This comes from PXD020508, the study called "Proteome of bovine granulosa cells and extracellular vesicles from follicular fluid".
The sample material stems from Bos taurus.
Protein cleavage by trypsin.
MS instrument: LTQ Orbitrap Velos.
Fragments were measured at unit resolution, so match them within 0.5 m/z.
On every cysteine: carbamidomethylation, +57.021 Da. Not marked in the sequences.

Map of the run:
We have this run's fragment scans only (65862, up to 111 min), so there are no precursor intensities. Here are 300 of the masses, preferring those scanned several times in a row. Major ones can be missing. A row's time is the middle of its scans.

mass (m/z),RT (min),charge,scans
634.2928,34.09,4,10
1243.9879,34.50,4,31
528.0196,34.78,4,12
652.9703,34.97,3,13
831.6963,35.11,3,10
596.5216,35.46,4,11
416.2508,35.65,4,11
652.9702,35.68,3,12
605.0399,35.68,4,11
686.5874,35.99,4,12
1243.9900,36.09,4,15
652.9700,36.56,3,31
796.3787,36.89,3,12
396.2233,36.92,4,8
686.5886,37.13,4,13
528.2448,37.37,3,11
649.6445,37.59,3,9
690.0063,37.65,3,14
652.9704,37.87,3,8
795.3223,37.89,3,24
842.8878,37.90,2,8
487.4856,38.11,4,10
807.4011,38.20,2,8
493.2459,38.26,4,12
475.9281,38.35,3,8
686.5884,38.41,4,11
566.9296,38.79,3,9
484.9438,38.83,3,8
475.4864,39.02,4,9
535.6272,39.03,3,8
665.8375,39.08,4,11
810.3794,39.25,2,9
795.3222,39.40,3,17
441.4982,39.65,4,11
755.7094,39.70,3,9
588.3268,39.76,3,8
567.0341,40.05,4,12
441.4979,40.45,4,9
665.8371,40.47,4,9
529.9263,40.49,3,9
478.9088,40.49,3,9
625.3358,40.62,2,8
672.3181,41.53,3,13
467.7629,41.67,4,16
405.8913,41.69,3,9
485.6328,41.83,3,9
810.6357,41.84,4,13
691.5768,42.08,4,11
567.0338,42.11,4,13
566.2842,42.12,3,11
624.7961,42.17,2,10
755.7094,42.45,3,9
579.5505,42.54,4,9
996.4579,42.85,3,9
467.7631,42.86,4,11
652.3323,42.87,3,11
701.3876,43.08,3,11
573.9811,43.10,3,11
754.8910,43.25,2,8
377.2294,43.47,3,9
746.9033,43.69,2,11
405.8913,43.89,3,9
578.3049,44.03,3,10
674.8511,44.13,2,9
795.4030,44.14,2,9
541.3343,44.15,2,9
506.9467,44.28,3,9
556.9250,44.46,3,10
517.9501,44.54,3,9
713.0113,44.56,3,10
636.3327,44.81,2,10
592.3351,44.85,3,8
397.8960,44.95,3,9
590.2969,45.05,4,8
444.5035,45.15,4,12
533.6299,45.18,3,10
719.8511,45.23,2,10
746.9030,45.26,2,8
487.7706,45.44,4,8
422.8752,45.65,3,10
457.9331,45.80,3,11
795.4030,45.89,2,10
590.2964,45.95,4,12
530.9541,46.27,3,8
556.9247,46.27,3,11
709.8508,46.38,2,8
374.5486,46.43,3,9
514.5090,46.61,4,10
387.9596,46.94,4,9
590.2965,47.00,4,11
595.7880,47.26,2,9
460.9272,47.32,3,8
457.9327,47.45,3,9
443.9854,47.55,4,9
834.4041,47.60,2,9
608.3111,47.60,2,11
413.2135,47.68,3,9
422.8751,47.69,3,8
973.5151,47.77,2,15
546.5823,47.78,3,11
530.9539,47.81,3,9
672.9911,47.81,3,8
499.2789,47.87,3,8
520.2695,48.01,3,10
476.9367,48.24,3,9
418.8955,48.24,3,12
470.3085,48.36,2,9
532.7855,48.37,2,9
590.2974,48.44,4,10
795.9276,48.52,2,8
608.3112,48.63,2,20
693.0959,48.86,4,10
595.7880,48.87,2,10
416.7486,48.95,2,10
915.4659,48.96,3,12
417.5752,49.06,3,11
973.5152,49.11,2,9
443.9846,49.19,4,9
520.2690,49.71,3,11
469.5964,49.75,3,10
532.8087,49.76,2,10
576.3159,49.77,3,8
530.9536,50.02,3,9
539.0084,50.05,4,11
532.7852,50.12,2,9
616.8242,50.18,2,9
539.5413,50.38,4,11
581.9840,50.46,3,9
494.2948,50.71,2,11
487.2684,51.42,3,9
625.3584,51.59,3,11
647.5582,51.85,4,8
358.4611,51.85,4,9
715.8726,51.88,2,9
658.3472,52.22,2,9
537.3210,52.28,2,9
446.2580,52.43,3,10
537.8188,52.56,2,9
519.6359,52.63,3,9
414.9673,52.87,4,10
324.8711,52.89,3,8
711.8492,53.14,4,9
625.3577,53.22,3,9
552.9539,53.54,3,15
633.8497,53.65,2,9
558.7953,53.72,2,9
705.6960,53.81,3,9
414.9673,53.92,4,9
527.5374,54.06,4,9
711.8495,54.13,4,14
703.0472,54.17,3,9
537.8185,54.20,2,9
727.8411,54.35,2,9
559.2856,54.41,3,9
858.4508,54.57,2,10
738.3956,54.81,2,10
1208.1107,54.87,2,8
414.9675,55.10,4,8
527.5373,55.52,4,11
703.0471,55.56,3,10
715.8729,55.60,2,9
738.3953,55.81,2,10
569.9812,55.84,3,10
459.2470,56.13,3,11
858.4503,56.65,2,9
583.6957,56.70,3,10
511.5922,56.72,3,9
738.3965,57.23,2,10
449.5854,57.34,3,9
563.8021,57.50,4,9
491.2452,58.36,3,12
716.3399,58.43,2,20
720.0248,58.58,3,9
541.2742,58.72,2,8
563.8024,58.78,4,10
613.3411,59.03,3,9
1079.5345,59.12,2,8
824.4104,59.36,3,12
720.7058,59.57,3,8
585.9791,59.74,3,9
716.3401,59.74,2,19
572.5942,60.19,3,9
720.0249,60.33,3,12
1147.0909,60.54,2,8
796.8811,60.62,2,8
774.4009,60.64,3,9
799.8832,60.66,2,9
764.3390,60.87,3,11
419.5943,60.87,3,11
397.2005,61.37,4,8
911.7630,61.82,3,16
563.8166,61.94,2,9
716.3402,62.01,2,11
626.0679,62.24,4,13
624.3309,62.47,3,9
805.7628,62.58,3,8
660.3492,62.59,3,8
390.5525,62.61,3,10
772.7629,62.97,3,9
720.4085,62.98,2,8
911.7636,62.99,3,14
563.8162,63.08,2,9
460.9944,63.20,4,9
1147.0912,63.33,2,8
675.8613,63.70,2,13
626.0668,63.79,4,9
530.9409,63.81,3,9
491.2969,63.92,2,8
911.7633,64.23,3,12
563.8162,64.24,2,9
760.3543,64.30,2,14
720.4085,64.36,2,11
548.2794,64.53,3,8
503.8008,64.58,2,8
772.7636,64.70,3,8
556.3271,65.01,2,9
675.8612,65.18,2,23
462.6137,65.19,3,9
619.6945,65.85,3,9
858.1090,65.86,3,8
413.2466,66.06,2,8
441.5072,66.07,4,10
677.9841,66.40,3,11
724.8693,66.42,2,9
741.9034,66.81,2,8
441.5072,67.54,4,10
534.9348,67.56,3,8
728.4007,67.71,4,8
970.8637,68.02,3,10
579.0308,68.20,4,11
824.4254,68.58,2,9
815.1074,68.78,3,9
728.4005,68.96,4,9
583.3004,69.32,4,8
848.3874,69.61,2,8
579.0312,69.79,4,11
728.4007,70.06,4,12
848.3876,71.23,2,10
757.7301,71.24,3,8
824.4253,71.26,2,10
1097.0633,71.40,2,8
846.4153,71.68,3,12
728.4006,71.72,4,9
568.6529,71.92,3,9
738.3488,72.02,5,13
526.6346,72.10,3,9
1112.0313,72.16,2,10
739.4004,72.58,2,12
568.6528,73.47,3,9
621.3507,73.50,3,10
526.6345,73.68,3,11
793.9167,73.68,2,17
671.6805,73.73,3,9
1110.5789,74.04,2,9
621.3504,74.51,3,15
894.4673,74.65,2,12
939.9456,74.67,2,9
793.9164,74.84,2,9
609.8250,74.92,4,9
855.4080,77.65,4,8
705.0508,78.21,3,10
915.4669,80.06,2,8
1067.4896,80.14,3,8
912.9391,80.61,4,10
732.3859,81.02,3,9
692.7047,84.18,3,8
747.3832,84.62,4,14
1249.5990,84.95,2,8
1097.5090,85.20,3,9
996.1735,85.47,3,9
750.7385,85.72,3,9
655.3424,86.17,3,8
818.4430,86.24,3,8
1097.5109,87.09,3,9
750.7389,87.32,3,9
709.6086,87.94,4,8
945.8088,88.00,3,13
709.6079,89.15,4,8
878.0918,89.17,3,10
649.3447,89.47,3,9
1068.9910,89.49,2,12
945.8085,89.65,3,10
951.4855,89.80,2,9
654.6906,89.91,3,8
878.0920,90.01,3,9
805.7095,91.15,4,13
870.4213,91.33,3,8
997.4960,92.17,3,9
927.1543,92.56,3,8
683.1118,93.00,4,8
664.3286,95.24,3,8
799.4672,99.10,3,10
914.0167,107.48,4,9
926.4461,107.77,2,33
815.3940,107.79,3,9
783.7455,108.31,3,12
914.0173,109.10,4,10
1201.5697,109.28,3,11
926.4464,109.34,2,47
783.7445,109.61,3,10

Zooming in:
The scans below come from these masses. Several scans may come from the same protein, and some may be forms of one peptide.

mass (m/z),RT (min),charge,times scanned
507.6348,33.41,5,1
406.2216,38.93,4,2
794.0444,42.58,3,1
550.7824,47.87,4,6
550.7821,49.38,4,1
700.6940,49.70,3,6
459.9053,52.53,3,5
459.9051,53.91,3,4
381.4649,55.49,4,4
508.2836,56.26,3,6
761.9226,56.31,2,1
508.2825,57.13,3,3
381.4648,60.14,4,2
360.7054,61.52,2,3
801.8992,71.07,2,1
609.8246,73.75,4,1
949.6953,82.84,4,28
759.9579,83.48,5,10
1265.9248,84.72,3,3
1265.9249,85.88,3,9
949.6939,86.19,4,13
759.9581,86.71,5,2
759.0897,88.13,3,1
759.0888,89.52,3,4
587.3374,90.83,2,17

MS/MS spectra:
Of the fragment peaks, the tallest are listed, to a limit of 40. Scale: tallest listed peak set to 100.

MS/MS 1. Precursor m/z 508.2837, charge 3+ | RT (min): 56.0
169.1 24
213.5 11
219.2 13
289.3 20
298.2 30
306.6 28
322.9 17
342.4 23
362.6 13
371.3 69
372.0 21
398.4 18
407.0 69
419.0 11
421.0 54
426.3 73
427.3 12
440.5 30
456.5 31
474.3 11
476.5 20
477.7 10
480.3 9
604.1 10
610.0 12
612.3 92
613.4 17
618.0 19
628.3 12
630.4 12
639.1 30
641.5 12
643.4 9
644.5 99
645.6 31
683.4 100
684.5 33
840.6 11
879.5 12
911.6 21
Candidate: FVRIQPVAWHNR
Est. probability: 99%
Source protein: Lactadherin (MFGE8, Q95114)
Identified fragments: a2 at 219.2, y2 at 289.3, b5++ at 322.9, y5++ at 342.4, b6++ at 371.3, b7++ at 421.0, y3 at 426.3, y3 13C at 427.3, y7++ at 440.5, b8++ at 456.5, y4 at 612.3, y4 13C at 613.4, b10++ at 618.0, y10++ at 639.1, b5 at 644.5, b5 13C at 645.6, y5 at 683.4, y5 13C at 684.5, b7 at 840.6, y7 at 879.5, b8 at 911.6

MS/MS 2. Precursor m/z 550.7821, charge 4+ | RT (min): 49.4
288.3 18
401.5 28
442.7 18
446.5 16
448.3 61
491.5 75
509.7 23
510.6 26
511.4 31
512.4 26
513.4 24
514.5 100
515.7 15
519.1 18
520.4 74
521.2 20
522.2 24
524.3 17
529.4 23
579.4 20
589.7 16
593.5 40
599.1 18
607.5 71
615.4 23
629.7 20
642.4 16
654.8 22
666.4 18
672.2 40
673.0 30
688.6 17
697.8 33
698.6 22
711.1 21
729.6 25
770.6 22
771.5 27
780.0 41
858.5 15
Candidate: ADKNFRTENHEESIQILR
Est. probability: 90%
Source protein: Complement component C9 (C9, Q3MHN2)
Identified fragments: y2 at 288.3, y3 at 401.5, b11+++ at 448.3, b12+++ at 491.5, y4-H2O at 511.4, b13+++ at 520.4, y4 at 529.4, b10++ at 607.5, y15+++ at 629.7, y5 at 642.4, b11++ at 672.2, y6 at 729.6, b13++ at 780.0, y7 at 858.5

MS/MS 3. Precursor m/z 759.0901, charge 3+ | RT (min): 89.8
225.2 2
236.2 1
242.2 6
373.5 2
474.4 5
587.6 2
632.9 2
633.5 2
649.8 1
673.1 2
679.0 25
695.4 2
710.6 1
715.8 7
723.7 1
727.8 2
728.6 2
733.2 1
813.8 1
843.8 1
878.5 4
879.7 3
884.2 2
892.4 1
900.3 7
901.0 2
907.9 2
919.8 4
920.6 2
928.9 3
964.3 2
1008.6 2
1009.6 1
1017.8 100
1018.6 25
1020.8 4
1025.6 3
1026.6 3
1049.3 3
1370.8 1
Candidate: IQPVAWHNRITLRVELLGC
Est. probability: 99%
Source protein: Lactadherin (MFGE8, Q95114)
Identified fragments: b2 at 242.2, y10++ at 587.6, y17+++ at 679.0, y14++ at 884.2, y15++ at 919.8, y17++ at 1017.8, b17++ at 1020.8, b18++ at 1049.3

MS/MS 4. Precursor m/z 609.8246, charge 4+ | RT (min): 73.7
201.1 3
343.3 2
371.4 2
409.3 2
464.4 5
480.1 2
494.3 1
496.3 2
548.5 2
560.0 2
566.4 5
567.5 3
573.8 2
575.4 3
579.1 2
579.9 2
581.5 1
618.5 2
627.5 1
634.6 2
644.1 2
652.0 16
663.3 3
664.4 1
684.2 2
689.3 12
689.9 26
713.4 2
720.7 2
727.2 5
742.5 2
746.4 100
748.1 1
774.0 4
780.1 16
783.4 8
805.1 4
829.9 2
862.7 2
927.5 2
Candidate: VTGIITQGARDFGHIQYVAAYR
Est. probability: 99%
Source protein: Lactadherin (MFGE8, Q95114)
Identified fragments: b2 at 201.1, y15+++ at 575.4, y17+++ at 652.0, y18+++ at 689.3, y12++ at 720.7, y20+++ at 746.4, y21+++ at 780.1

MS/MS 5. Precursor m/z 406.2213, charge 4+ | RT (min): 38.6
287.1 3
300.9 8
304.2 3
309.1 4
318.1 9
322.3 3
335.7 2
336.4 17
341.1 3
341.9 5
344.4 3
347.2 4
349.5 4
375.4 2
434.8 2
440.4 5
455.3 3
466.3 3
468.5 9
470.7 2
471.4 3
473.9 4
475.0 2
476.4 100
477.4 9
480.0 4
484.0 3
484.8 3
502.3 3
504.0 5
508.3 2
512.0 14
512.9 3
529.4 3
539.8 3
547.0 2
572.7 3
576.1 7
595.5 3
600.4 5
Candidate: M[+15.9949]RTPLGRPPGAEPAR
Est. probability: 90%
Source protein: Vesicle transport protein (SFT2D1, F6RFZ0)
Identified fragments: y6++ at 300.9, b2 at 304.2, b4 at 502.3, b9++ at 512.0

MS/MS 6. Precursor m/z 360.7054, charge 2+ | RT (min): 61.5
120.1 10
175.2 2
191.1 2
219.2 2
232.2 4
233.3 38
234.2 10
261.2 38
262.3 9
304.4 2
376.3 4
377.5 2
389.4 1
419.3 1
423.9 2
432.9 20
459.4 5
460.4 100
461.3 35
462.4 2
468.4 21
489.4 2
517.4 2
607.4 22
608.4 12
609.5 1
Candidate: none found

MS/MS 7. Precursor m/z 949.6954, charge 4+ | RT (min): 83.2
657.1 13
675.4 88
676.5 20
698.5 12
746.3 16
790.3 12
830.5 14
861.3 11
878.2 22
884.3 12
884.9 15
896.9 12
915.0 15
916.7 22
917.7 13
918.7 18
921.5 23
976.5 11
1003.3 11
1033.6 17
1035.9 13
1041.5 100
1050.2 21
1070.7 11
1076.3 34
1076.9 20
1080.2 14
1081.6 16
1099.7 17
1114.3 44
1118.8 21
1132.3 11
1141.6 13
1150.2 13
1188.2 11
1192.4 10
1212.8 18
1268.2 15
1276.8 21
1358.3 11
Candidate: DFGHIQYVAAYRVAYGDDGVTWTEYKDPGASESK
Est. probability: 90%
Source protein: Lactadherin (MFGE8, Q95114)
Identified fragments: y7 at 675.4, y7 13C at 676.5, b6 at 698.5, y8 at 790.3, b7 at 861.3, b15++ or y16++ at 878.2, y9 at 918.7, b19++ at 1050.2, y29+++ at 1076.3, y10 at 1081.6, b20++ at 1099.7, y30+++ at 1114.3, b21++ at 1150.2, y22++ at 1188.2, b24++ at 1358.3

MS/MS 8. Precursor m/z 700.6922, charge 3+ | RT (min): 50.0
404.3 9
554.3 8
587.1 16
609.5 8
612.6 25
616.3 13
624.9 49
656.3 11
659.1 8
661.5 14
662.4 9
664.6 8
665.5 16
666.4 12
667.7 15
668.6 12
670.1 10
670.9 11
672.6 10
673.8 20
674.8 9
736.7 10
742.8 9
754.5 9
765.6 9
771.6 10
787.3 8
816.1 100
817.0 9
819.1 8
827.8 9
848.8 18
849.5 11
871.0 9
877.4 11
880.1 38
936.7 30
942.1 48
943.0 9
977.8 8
Candidate: VELKGTVRPAGDFNPDADAK
Est. probability: 99%
Source protein: Annexin A6 (ANXA6, P79134)
Identified fragments: y4 at 404.3, y12++ at 609.5, b12++ at 612.6, y6 at 616.3, y18+++ at 624.9, y14++ at 736.7, b14++ at 742.8, y15++ at 787.3, y16++ at 816.1, b16++ at 848.8, y8 at 877.4, y17++ at 880.1, y18++ at 936.7, b18++ at 942.1, b19++ at 977.8

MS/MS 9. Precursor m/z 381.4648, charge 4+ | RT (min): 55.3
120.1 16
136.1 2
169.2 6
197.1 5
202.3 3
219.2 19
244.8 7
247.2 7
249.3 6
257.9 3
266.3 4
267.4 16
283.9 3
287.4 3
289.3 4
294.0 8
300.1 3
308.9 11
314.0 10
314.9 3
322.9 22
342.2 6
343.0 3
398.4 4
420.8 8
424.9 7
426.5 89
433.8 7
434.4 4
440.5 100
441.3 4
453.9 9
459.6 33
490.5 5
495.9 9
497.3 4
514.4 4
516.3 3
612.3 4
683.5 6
The same neutral mass as scan 1, in a different charge state. Recurring here: scan 1's b5++, b7++, y2, y4, y5 and y7++.
Candidate: FVRIQPVAWHNR
Est. probability: 99%
Source protein: Lactadherin (MFGE8, Q95114)
Identified fragments: imm(F) at 120.1, a2 at 219.2, b2 at 247.2, y2 at 289.3, y7+++ at 294.0, b5-H2O++ at 314.0, b5++ at 322.9, b7++ at 420.8, y3 or y10+++ at 426.5, y7++ at 440.5, y11+++ at 459.6, b4 at 516.3, y4 at 612.3, y5 at 683.5

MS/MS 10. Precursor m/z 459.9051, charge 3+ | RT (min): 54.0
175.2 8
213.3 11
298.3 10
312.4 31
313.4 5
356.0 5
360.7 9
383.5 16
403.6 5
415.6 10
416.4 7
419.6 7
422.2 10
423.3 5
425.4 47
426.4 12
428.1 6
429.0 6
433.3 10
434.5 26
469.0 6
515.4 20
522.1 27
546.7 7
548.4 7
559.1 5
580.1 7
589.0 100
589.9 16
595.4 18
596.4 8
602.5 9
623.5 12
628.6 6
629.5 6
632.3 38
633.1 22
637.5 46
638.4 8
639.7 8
Candidate: RPGSAPGASGDLHR
Est. probability: 90%
Source protein: Sphingosine 1-phosphate receptor 5 (S1PR5, F1MV28)
Identified fragments: y1 at 175.2, y3++ at 213.3, y2 or b7++ at 312.4, y3 at 425.4, y3 13C at 426.4, b6-H2O at 548.4, b13++ or y13-H2O++ at 602.5, b7 at 623.5

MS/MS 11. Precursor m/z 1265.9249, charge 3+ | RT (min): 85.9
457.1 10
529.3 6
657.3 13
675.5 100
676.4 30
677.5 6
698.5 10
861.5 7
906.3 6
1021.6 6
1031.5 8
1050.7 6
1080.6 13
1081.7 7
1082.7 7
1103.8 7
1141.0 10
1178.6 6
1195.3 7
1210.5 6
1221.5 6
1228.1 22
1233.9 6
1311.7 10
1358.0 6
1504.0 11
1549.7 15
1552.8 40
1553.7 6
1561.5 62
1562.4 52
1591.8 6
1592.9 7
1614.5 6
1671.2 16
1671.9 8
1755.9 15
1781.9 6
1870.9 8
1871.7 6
Same neutral mass as scan 7, at another charge, but 3 min later. Recurring here: that scan's b6, b7 and y7.
Candidate: DFGHIQYVAAYRVAYGDDGVTWTEYKDPGASESK
Est. probability: 90%
Source protein: Lactadherin (MFGE8, Q95114)
Identified fragments: b4 at 457.1, y7-H2O at 657.3, y7 at 675.5, y7 13C at 676.4, b6 at 698.5, b7 at 861.5, b9 at 1031.5, b21-H2O++ at 1141.0, y11 at 1210.5, y12 at 1311.7, b26++ at 1504.0, y28++ at 1549.7, b27++ at 1561.5, b14 at 1591.8, b14 13C at 1592.9, b32++ at 1781.9

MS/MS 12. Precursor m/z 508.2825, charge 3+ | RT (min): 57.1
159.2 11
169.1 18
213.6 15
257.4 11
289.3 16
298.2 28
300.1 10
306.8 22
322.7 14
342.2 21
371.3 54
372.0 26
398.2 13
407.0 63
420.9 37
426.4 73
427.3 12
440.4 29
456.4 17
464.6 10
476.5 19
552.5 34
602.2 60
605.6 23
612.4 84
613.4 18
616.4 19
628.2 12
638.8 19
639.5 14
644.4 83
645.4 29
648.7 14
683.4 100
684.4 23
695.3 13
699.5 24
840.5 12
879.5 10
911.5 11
Same precursor as scan 1. Shared peaks include scan 1's y2, y3, y4, y5, y5++, y7, y7++ and y10++.
Candidate: FVRIQPVAWHNR
Est. probability: 99%
Source protein: Lactadherin (MFGE8, Q95114)
Identified fragments: imm(W) at 159.2, y2 at 289.3, y4++ at 306.8, b5++ at 322.7, y5++ at 342.2, b6++ at 371.3, b7++ at 420.9, y3 at 426.4, y3 13C at 427.3, y7++ at 440.4, b8++ at 456.4, y4 at 612.4, y4 13C at 613.4, y10++ at 638.8, b5 at 644.4, b5 13C at 645.4, y5 at 683.4, y5 13C at 684.4, b7 at 840.5, y7 at 879.5, b8 at 911.5

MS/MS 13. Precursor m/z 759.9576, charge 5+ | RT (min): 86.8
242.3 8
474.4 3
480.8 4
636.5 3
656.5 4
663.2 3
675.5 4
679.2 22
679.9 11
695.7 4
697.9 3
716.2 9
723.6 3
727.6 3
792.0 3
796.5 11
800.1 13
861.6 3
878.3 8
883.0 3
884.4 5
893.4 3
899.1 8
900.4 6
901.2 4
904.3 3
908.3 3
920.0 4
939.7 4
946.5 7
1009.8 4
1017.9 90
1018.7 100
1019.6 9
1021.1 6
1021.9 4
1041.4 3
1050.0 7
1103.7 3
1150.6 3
Candidate: DFGHIQYVAAYRVAYGDDGVTWTEYKDPGASESK
Est. probability: 90%
Source protein: Lactadherin (MFGE8, Q95114)
Identified fragments: b8++ at 480.8, b14++ at 796.5, y14++ at 800.1, b7 at 861.6, b15++ or y16++ at 878.3, y9-H2O at 900.4, b19++ at 1050.0

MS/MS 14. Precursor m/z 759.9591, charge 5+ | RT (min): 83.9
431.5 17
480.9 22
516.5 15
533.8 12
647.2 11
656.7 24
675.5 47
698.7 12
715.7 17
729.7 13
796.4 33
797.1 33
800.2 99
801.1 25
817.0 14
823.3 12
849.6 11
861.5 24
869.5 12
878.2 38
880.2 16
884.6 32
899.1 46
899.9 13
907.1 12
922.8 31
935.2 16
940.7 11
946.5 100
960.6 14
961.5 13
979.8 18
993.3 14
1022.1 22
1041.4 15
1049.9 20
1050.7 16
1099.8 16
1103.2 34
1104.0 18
Same neutral mass as scan 7, at another charge. Recurring here: that scan's b7, b19++, b20++ and y7.
Candidate: DFGHIQYVAAYRVAYGDDGVTWTEYKDPGASESK
Est. probability: 90%
Source protein: Lactadherin (MFGE8, Q95114)
Identified fragments: b7++ at 431.5, b8++ at 480.9, b9++ at 516.5, y7 at 675.5, b14++ at 796.4, y14++ at 800.2, y15++ at 849.6, b7 at 861.5, b15++ or y16++ at 878.2, y24+++ at 899.1, y25+++ at 922.8, y26+++ at 946.5, b8 at 960.6, y18++ at 993.3, b19++ at 1049.9, b20++ at 1099.8, y20++ at 1103.2

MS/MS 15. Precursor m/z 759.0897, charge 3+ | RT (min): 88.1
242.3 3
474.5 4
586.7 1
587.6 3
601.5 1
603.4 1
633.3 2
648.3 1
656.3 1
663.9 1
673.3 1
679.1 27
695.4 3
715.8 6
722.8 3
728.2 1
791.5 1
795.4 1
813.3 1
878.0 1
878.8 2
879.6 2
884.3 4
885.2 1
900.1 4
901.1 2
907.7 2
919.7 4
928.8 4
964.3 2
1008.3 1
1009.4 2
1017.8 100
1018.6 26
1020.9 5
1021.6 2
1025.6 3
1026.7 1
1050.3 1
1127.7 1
Same precursor as scan 3, but 2 min earlier. Shared peaks include that scan's b2, b17++, y10++, y14++, y15++, y17++ and y17+++.
Candidate: IQPVAWHNRITLRVELLGC
Est. probability: 99%
Source protein: Lactadherin (MFGE8, Q95114)
Identified fragments: b2 at 242.3, y10++ at 587.6, y17+++ at 679.1, b6 at 695.4, y12++ at 722.8, y14++ at 884.3, y15++ at 919.7, y17++ at 1017.8, b17++ at 1020.9

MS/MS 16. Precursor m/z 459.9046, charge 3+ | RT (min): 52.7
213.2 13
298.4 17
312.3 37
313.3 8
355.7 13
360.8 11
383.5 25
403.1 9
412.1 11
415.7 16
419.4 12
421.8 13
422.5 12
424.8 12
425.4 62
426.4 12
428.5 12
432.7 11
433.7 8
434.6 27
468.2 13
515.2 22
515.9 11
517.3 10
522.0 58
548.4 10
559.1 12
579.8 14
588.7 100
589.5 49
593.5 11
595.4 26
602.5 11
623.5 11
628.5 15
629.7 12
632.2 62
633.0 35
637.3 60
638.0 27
Candidate: RPGSAPGASGDLHR
Est. probability: 90%
Source protein: Sphingosine 1-phosphate receptor 5 (S1PR5, F1MV28)
Identified fragments: y2 or b7++ at 312.3, y3 at 425.4, y3 13C at 426.4, b6-H2O at 548.4, b13++ or y13-H2O++ at 602.5

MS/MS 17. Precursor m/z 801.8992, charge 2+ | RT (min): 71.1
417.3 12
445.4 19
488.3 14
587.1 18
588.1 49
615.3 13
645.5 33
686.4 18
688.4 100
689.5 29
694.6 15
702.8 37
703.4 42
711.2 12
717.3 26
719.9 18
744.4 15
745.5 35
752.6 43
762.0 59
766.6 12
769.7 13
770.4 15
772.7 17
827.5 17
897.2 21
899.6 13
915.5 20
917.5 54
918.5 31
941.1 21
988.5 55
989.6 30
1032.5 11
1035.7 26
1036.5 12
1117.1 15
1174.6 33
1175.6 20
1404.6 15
Candidate: VVDDWANDGWGLKK
Est. probability: 99%
Source protein: Calnexin (CANX, A7Z066)
Identified fragments: y4 at 445.4, y10++ at 588.1, b5 at 615.3, y11++ at 645.5, b6 at 686.4, y6 at 688.4, y6 13C at 689.5, y12++ at 702.8, y13++ at 752.6, y8-H2O at 899.6, b8 at 915.5, y8 at 917.5, y8 13C at 918.5, y9 at 988.5, y9 13C at 989.6, y10 at 1174.6, y10 13C at 1175.6, y12 at 1404.6

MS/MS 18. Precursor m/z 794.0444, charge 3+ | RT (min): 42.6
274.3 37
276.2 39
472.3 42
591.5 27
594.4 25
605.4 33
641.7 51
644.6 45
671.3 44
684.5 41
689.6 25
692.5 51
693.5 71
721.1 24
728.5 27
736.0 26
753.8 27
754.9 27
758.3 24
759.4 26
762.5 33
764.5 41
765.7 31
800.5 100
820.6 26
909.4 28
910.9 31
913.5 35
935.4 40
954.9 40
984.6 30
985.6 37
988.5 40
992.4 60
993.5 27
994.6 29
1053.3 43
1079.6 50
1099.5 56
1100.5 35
Candidate: AREDAQEIADTTSGDKSSLETR
Est. probability: 99%
Source protein: a variant or close relative of Annexin A6 (ANXA6, P79134)
Identified fragments: y2 at 276.2, b4 at 472.3, y5 at 605.4, y12++ at 641.7, b6 at 671.3, y6 at 692.5, b21+++ at 736.0, b7 at 800.5, y7 at 820.6, b8 at 913.5, y8 at 935.4, y18++ at 954.9, b9 at 984.6, b19++ at 988.5, y9 at 992.4, y9 13C at 993.5, b20++ at 1053.3, y10 at 1079.6, b10 at 1099.5, b10 13C at 1100.5

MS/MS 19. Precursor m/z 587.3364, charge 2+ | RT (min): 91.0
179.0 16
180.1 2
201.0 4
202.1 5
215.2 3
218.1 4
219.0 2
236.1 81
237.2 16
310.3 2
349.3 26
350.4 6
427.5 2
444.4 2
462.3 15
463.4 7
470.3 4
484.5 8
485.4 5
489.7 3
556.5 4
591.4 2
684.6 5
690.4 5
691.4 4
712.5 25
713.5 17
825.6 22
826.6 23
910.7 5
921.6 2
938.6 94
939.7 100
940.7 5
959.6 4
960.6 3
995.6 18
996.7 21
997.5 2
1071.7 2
Candidate: ITLRVELLGC
Est. probability: 99%
Source protein: Lactadherin (MFGE8, Q95114)
Identified fragments: y1 at 179.0, b2 at 215.2, y2-H2O at 218.1, y2 at 236.1, b3-H2O at 310.3, y3 at 349.3, y3 13C at 350.4, y4-H2O at 444.4, y4 at 462.3, b4 at 484.5, y5 at 591.4, a6 at 684.6, y6 at 690.4, b6 at 712.5, b7 at 825.6, a8 at 910.7, b8-NH3 at 921.6, b8 at 938.6, y8 at 959.6, y8 13C at 960.6, b9 at 995.6

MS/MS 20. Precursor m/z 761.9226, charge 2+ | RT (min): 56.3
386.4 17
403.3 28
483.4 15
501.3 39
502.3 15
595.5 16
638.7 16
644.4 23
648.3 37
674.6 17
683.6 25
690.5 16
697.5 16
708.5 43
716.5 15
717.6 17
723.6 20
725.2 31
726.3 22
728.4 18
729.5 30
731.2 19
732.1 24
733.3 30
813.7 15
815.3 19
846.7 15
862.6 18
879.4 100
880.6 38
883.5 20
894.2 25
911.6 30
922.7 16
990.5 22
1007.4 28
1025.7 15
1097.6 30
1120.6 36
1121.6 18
Same neutral mass as scan 1, at another charge and at about the same time. Shared peaks include that scan's b5, b8 and y7.
Candidate: FVRIQPVAWHNR
Est. probability: 99%
Source protein: Lactadherin (MFGE8, Q95114)
Identified fragments: b3-NH3 at 386.4, b3 at 403.3, b5 at 644.4, y7 at 879.4, y7 13C at 880.6, b8 at 911.6, y8-NH3 at 990.5, y8 at 1007.4, b9 at 1097.6, y9 at 1120.6, y9 13C at 1121.6

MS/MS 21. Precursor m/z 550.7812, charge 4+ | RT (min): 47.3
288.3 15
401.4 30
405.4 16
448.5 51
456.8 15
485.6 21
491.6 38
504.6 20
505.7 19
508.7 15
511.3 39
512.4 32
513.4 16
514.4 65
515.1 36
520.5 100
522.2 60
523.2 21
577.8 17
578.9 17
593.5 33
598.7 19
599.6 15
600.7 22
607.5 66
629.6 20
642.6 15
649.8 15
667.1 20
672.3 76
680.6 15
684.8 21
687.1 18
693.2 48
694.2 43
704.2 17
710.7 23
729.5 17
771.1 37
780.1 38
The same precursor as scan 2, but 2 min earlier. Recurring here: scan 2's b12+++, b13++, b13+++, y2, y3, y5, y6 and y15+++.
Candidate: ADKNFRTENHEESIQILR
Est. probability: 99%
Source protein: Complement component C9 (C9, Q3MHN2)
Identified fragments: y2 at 288.3, y3 at 401.4, b10+++ at 405.4, b11+++ at 448.5, y11+++ at 456.8, b12+++ at 491.6, y4-H2O at 511.3, b13+++ at 520.5, b10++ at 607.5, y15+++ at 629.6, y5 at 642.6, b11++ or y16+++ at 672.3, y11++ at 684.8, y17+++ at 710.7, y6 at 729.5, b13++ at 780.1

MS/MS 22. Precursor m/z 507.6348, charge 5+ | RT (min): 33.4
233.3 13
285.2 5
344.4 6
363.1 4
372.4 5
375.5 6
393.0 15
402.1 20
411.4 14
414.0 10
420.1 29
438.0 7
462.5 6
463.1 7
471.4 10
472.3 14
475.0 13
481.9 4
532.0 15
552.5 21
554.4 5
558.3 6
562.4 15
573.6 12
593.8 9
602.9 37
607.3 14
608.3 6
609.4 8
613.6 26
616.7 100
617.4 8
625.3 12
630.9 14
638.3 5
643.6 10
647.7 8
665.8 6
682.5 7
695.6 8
Candidate: QKSDVEEDGDTVSQEEDDRKPK
Est. probability: 90%
Source protein: Calnexin (CANX, A7Z066)
Identified fragments: y3 at 372.4, b10++ at 552.5, b5 at 558.3, b11-H2O++ at 593.8, b11++ at 602.9, y16+++ or y10++ at 616.7, y5 or b12-H2O++ at 643.6, y11++ at 665.8

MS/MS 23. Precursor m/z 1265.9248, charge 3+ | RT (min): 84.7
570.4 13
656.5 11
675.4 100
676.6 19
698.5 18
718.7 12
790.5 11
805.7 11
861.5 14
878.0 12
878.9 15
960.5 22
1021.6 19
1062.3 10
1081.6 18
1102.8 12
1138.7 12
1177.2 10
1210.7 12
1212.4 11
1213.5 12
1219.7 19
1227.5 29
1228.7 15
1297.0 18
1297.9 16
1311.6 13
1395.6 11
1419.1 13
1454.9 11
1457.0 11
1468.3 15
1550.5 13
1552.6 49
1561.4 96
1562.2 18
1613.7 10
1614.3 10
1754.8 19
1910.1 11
Same neutral mass as scan 7, at another charge. Recurring here: scan 7's b6, b7, y7, y8 and y10.
Candidate: DFGHIQYVAAYRVAYGDDGVTWTEYKDPGASESK
Est. probability: 90%
Source protein: Lactadherin (MFGE8, Q95114)
Identified fragments: b5 at 570.4, y12++ or y18-H2O+++ at 656.5, y7 at 675.4, y7 13C at 676.6, b6 at 698.5, y8 at 790.5, b7 at 861.5, b15++ or y16++ at 878.0, b8 at 960.5, y19++ or b18++ at 1021.6, y10 at 1081.6, b10 or y20++ at 1102.8, y21++ at 1138.7, y11 at 1210.7, y12 at 1311.6, y26++ at 1419.1, y27++ at 1468.3, b27-H2O++ at 1552.6, b27++ at 1561.4, y29++ at 1613.7, y16 or b15 at 1754.8

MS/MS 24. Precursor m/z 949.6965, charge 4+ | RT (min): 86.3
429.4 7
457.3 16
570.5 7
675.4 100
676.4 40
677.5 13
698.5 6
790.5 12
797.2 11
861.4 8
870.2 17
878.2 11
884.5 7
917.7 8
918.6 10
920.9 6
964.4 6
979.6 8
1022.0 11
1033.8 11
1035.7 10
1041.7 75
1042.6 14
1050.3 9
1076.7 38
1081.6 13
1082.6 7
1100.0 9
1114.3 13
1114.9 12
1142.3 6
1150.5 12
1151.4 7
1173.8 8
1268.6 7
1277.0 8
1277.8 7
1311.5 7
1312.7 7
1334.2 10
The same neutral mass as scan 14, in a different charge state, but 2 min later. Recurring here: scan 14's b7, b19++, b20++ and y7.
Candidate: DFGHIQYVAAYRVAYGDDGVTWTEYKDPGASESK
Est. probability: 90%
Source protein: Lactadherin (MFGE8, Q95114)
Identified fragments: b4 at 457.3, b5 at 570.5, y7 at 675.4, y7 13C at 676.4, b6 at 698.5, y8 at 790.5, b7 at 861.4, b15++ or y16++ at 878.2, y9 at 918.6, y28+++ at 1033.8, b19++ at 1050.3, y10 at 1081.6, y10 13C at 1082.6, b20++ at 1100.0, y30+++ at 1114.3, b21++ at 1150.5

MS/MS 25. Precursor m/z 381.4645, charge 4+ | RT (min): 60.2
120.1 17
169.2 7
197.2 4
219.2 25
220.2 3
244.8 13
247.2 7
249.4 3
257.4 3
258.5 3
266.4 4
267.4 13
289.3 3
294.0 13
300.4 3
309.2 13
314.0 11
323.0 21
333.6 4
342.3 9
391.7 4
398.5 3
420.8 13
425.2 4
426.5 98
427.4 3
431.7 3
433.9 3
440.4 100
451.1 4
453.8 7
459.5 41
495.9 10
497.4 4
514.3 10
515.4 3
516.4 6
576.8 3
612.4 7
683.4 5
Same neutral mass as scan 1, in a different charge state, but 4 min later. The peaks in common include scan 1's b5++, b7++, y2, y4, y5, y5++ and y7++.
Candidate: FVRIQPVAWHNR
Est. probability: 99%
Source protein: Lactadherin (MFGE8, Q95114)
Identified fragments: imm(F) at 120.1, a2 at 219.2, b2 at 247.2, y2 at 289.3, y7+++ at 294.0, b5++ at 323.0, y5++ at 342.3, y6++ at 391.7, b7++ at 420.8, y10+++ at 426.5, y7++ at 440.4, y11+++ at 459.5, b4 at 516.4, y4 at 612.4, y5 at 683.4

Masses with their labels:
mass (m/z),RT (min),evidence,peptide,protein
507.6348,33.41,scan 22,QKSDVEEDGDTVSQEEDDRKPK,CANX
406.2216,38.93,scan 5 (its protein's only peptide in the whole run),M[+15.9949]RTPLGRPPGAEPAR,SFT2D1 (rests on one peptide)
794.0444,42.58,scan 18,AREDAQEIADTTSGDKSSLETR,a variant or close relative of ANXA6
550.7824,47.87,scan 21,ADKNFRTENHEESIQILR,C9
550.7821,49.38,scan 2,ADKNFRTENHEESIQILR,C9
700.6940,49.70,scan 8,VELKGTVRPAGDFNPDADAK,ANXA6
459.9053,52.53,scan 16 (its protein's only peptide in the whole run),RPGSAPGASGDLHR,S1PR5 (rests on one peptide)
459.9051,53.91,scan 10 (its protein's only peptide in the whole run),RPGSAPGASGDLHR,S1PR5 (rests on one peptide)
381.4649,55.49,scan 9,FVRIQPVAWHNR,MFGE8
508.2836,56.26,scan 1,FVRIQPVAWHNR,MFGE8
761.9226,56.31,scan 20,FVRIQPVAWHNR,MFGE8
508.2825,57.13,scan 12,FVRIQPVAWHNR,MFGE8
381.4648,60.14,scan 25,FVRIQPVAWHNR,MFGE8
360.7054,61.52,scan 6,unknown,-
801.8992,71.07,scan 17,VVDDWANDGWGLKK,CANX
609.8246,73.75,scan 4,VTGIITQGARDFGHIQYVAAYR,MFGE8
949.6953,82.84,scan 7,DFGHIQYVAAYRVAYGDDGVTWTEYKDPGASESK,MFGE8
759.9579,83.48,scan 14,DFGHIQYVAAYRVAYGDDGVTWTEYKDPGASESK,MFGE8
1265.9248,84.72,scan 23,DFGHIQYVAAYRVAYGDDGVTWTEYKDPGASESK,MFGE8
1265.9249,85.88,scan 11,DFGHIQYVAAYRVAYGDDGVTWTEYKDPGASESK,MFGE8
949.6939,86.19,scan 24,DFGHIQYVAAYRVAYGDDGVTWTEYKDPGASESK,MFGE8
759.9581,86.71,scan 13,DFGHIQYVAAYRVAYGDDGVTWTEYKDPGASESK,MFGE8
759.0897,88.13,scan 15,IQPVAWHNRITLRVELLGC,MFGE8
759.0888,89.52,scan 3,IQPVAWHNRITLRVELLGC,MFGE8
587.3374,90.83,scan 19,ITLRVELLGC,MFGE8

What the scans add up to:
- Scans 1, 3, 4, 7, 9, 11, 12, 13, 14, 15, 19, 20, 23, 24 and 25: 5 peptides of Lactadherin (MFGE8, Q95114). These scans cover residues 339-382 and 406-427 of its 427 residues.
- Scans 8 and 18: 2 peptides of Annexin A6 (ANXA6, P79134) or of its close relatives.
- Scans 17 and 22: 2 peptides of Calnexin (CANX, A7Z066). These scans cover residues 447-460 and 553-574 of its 593 residues.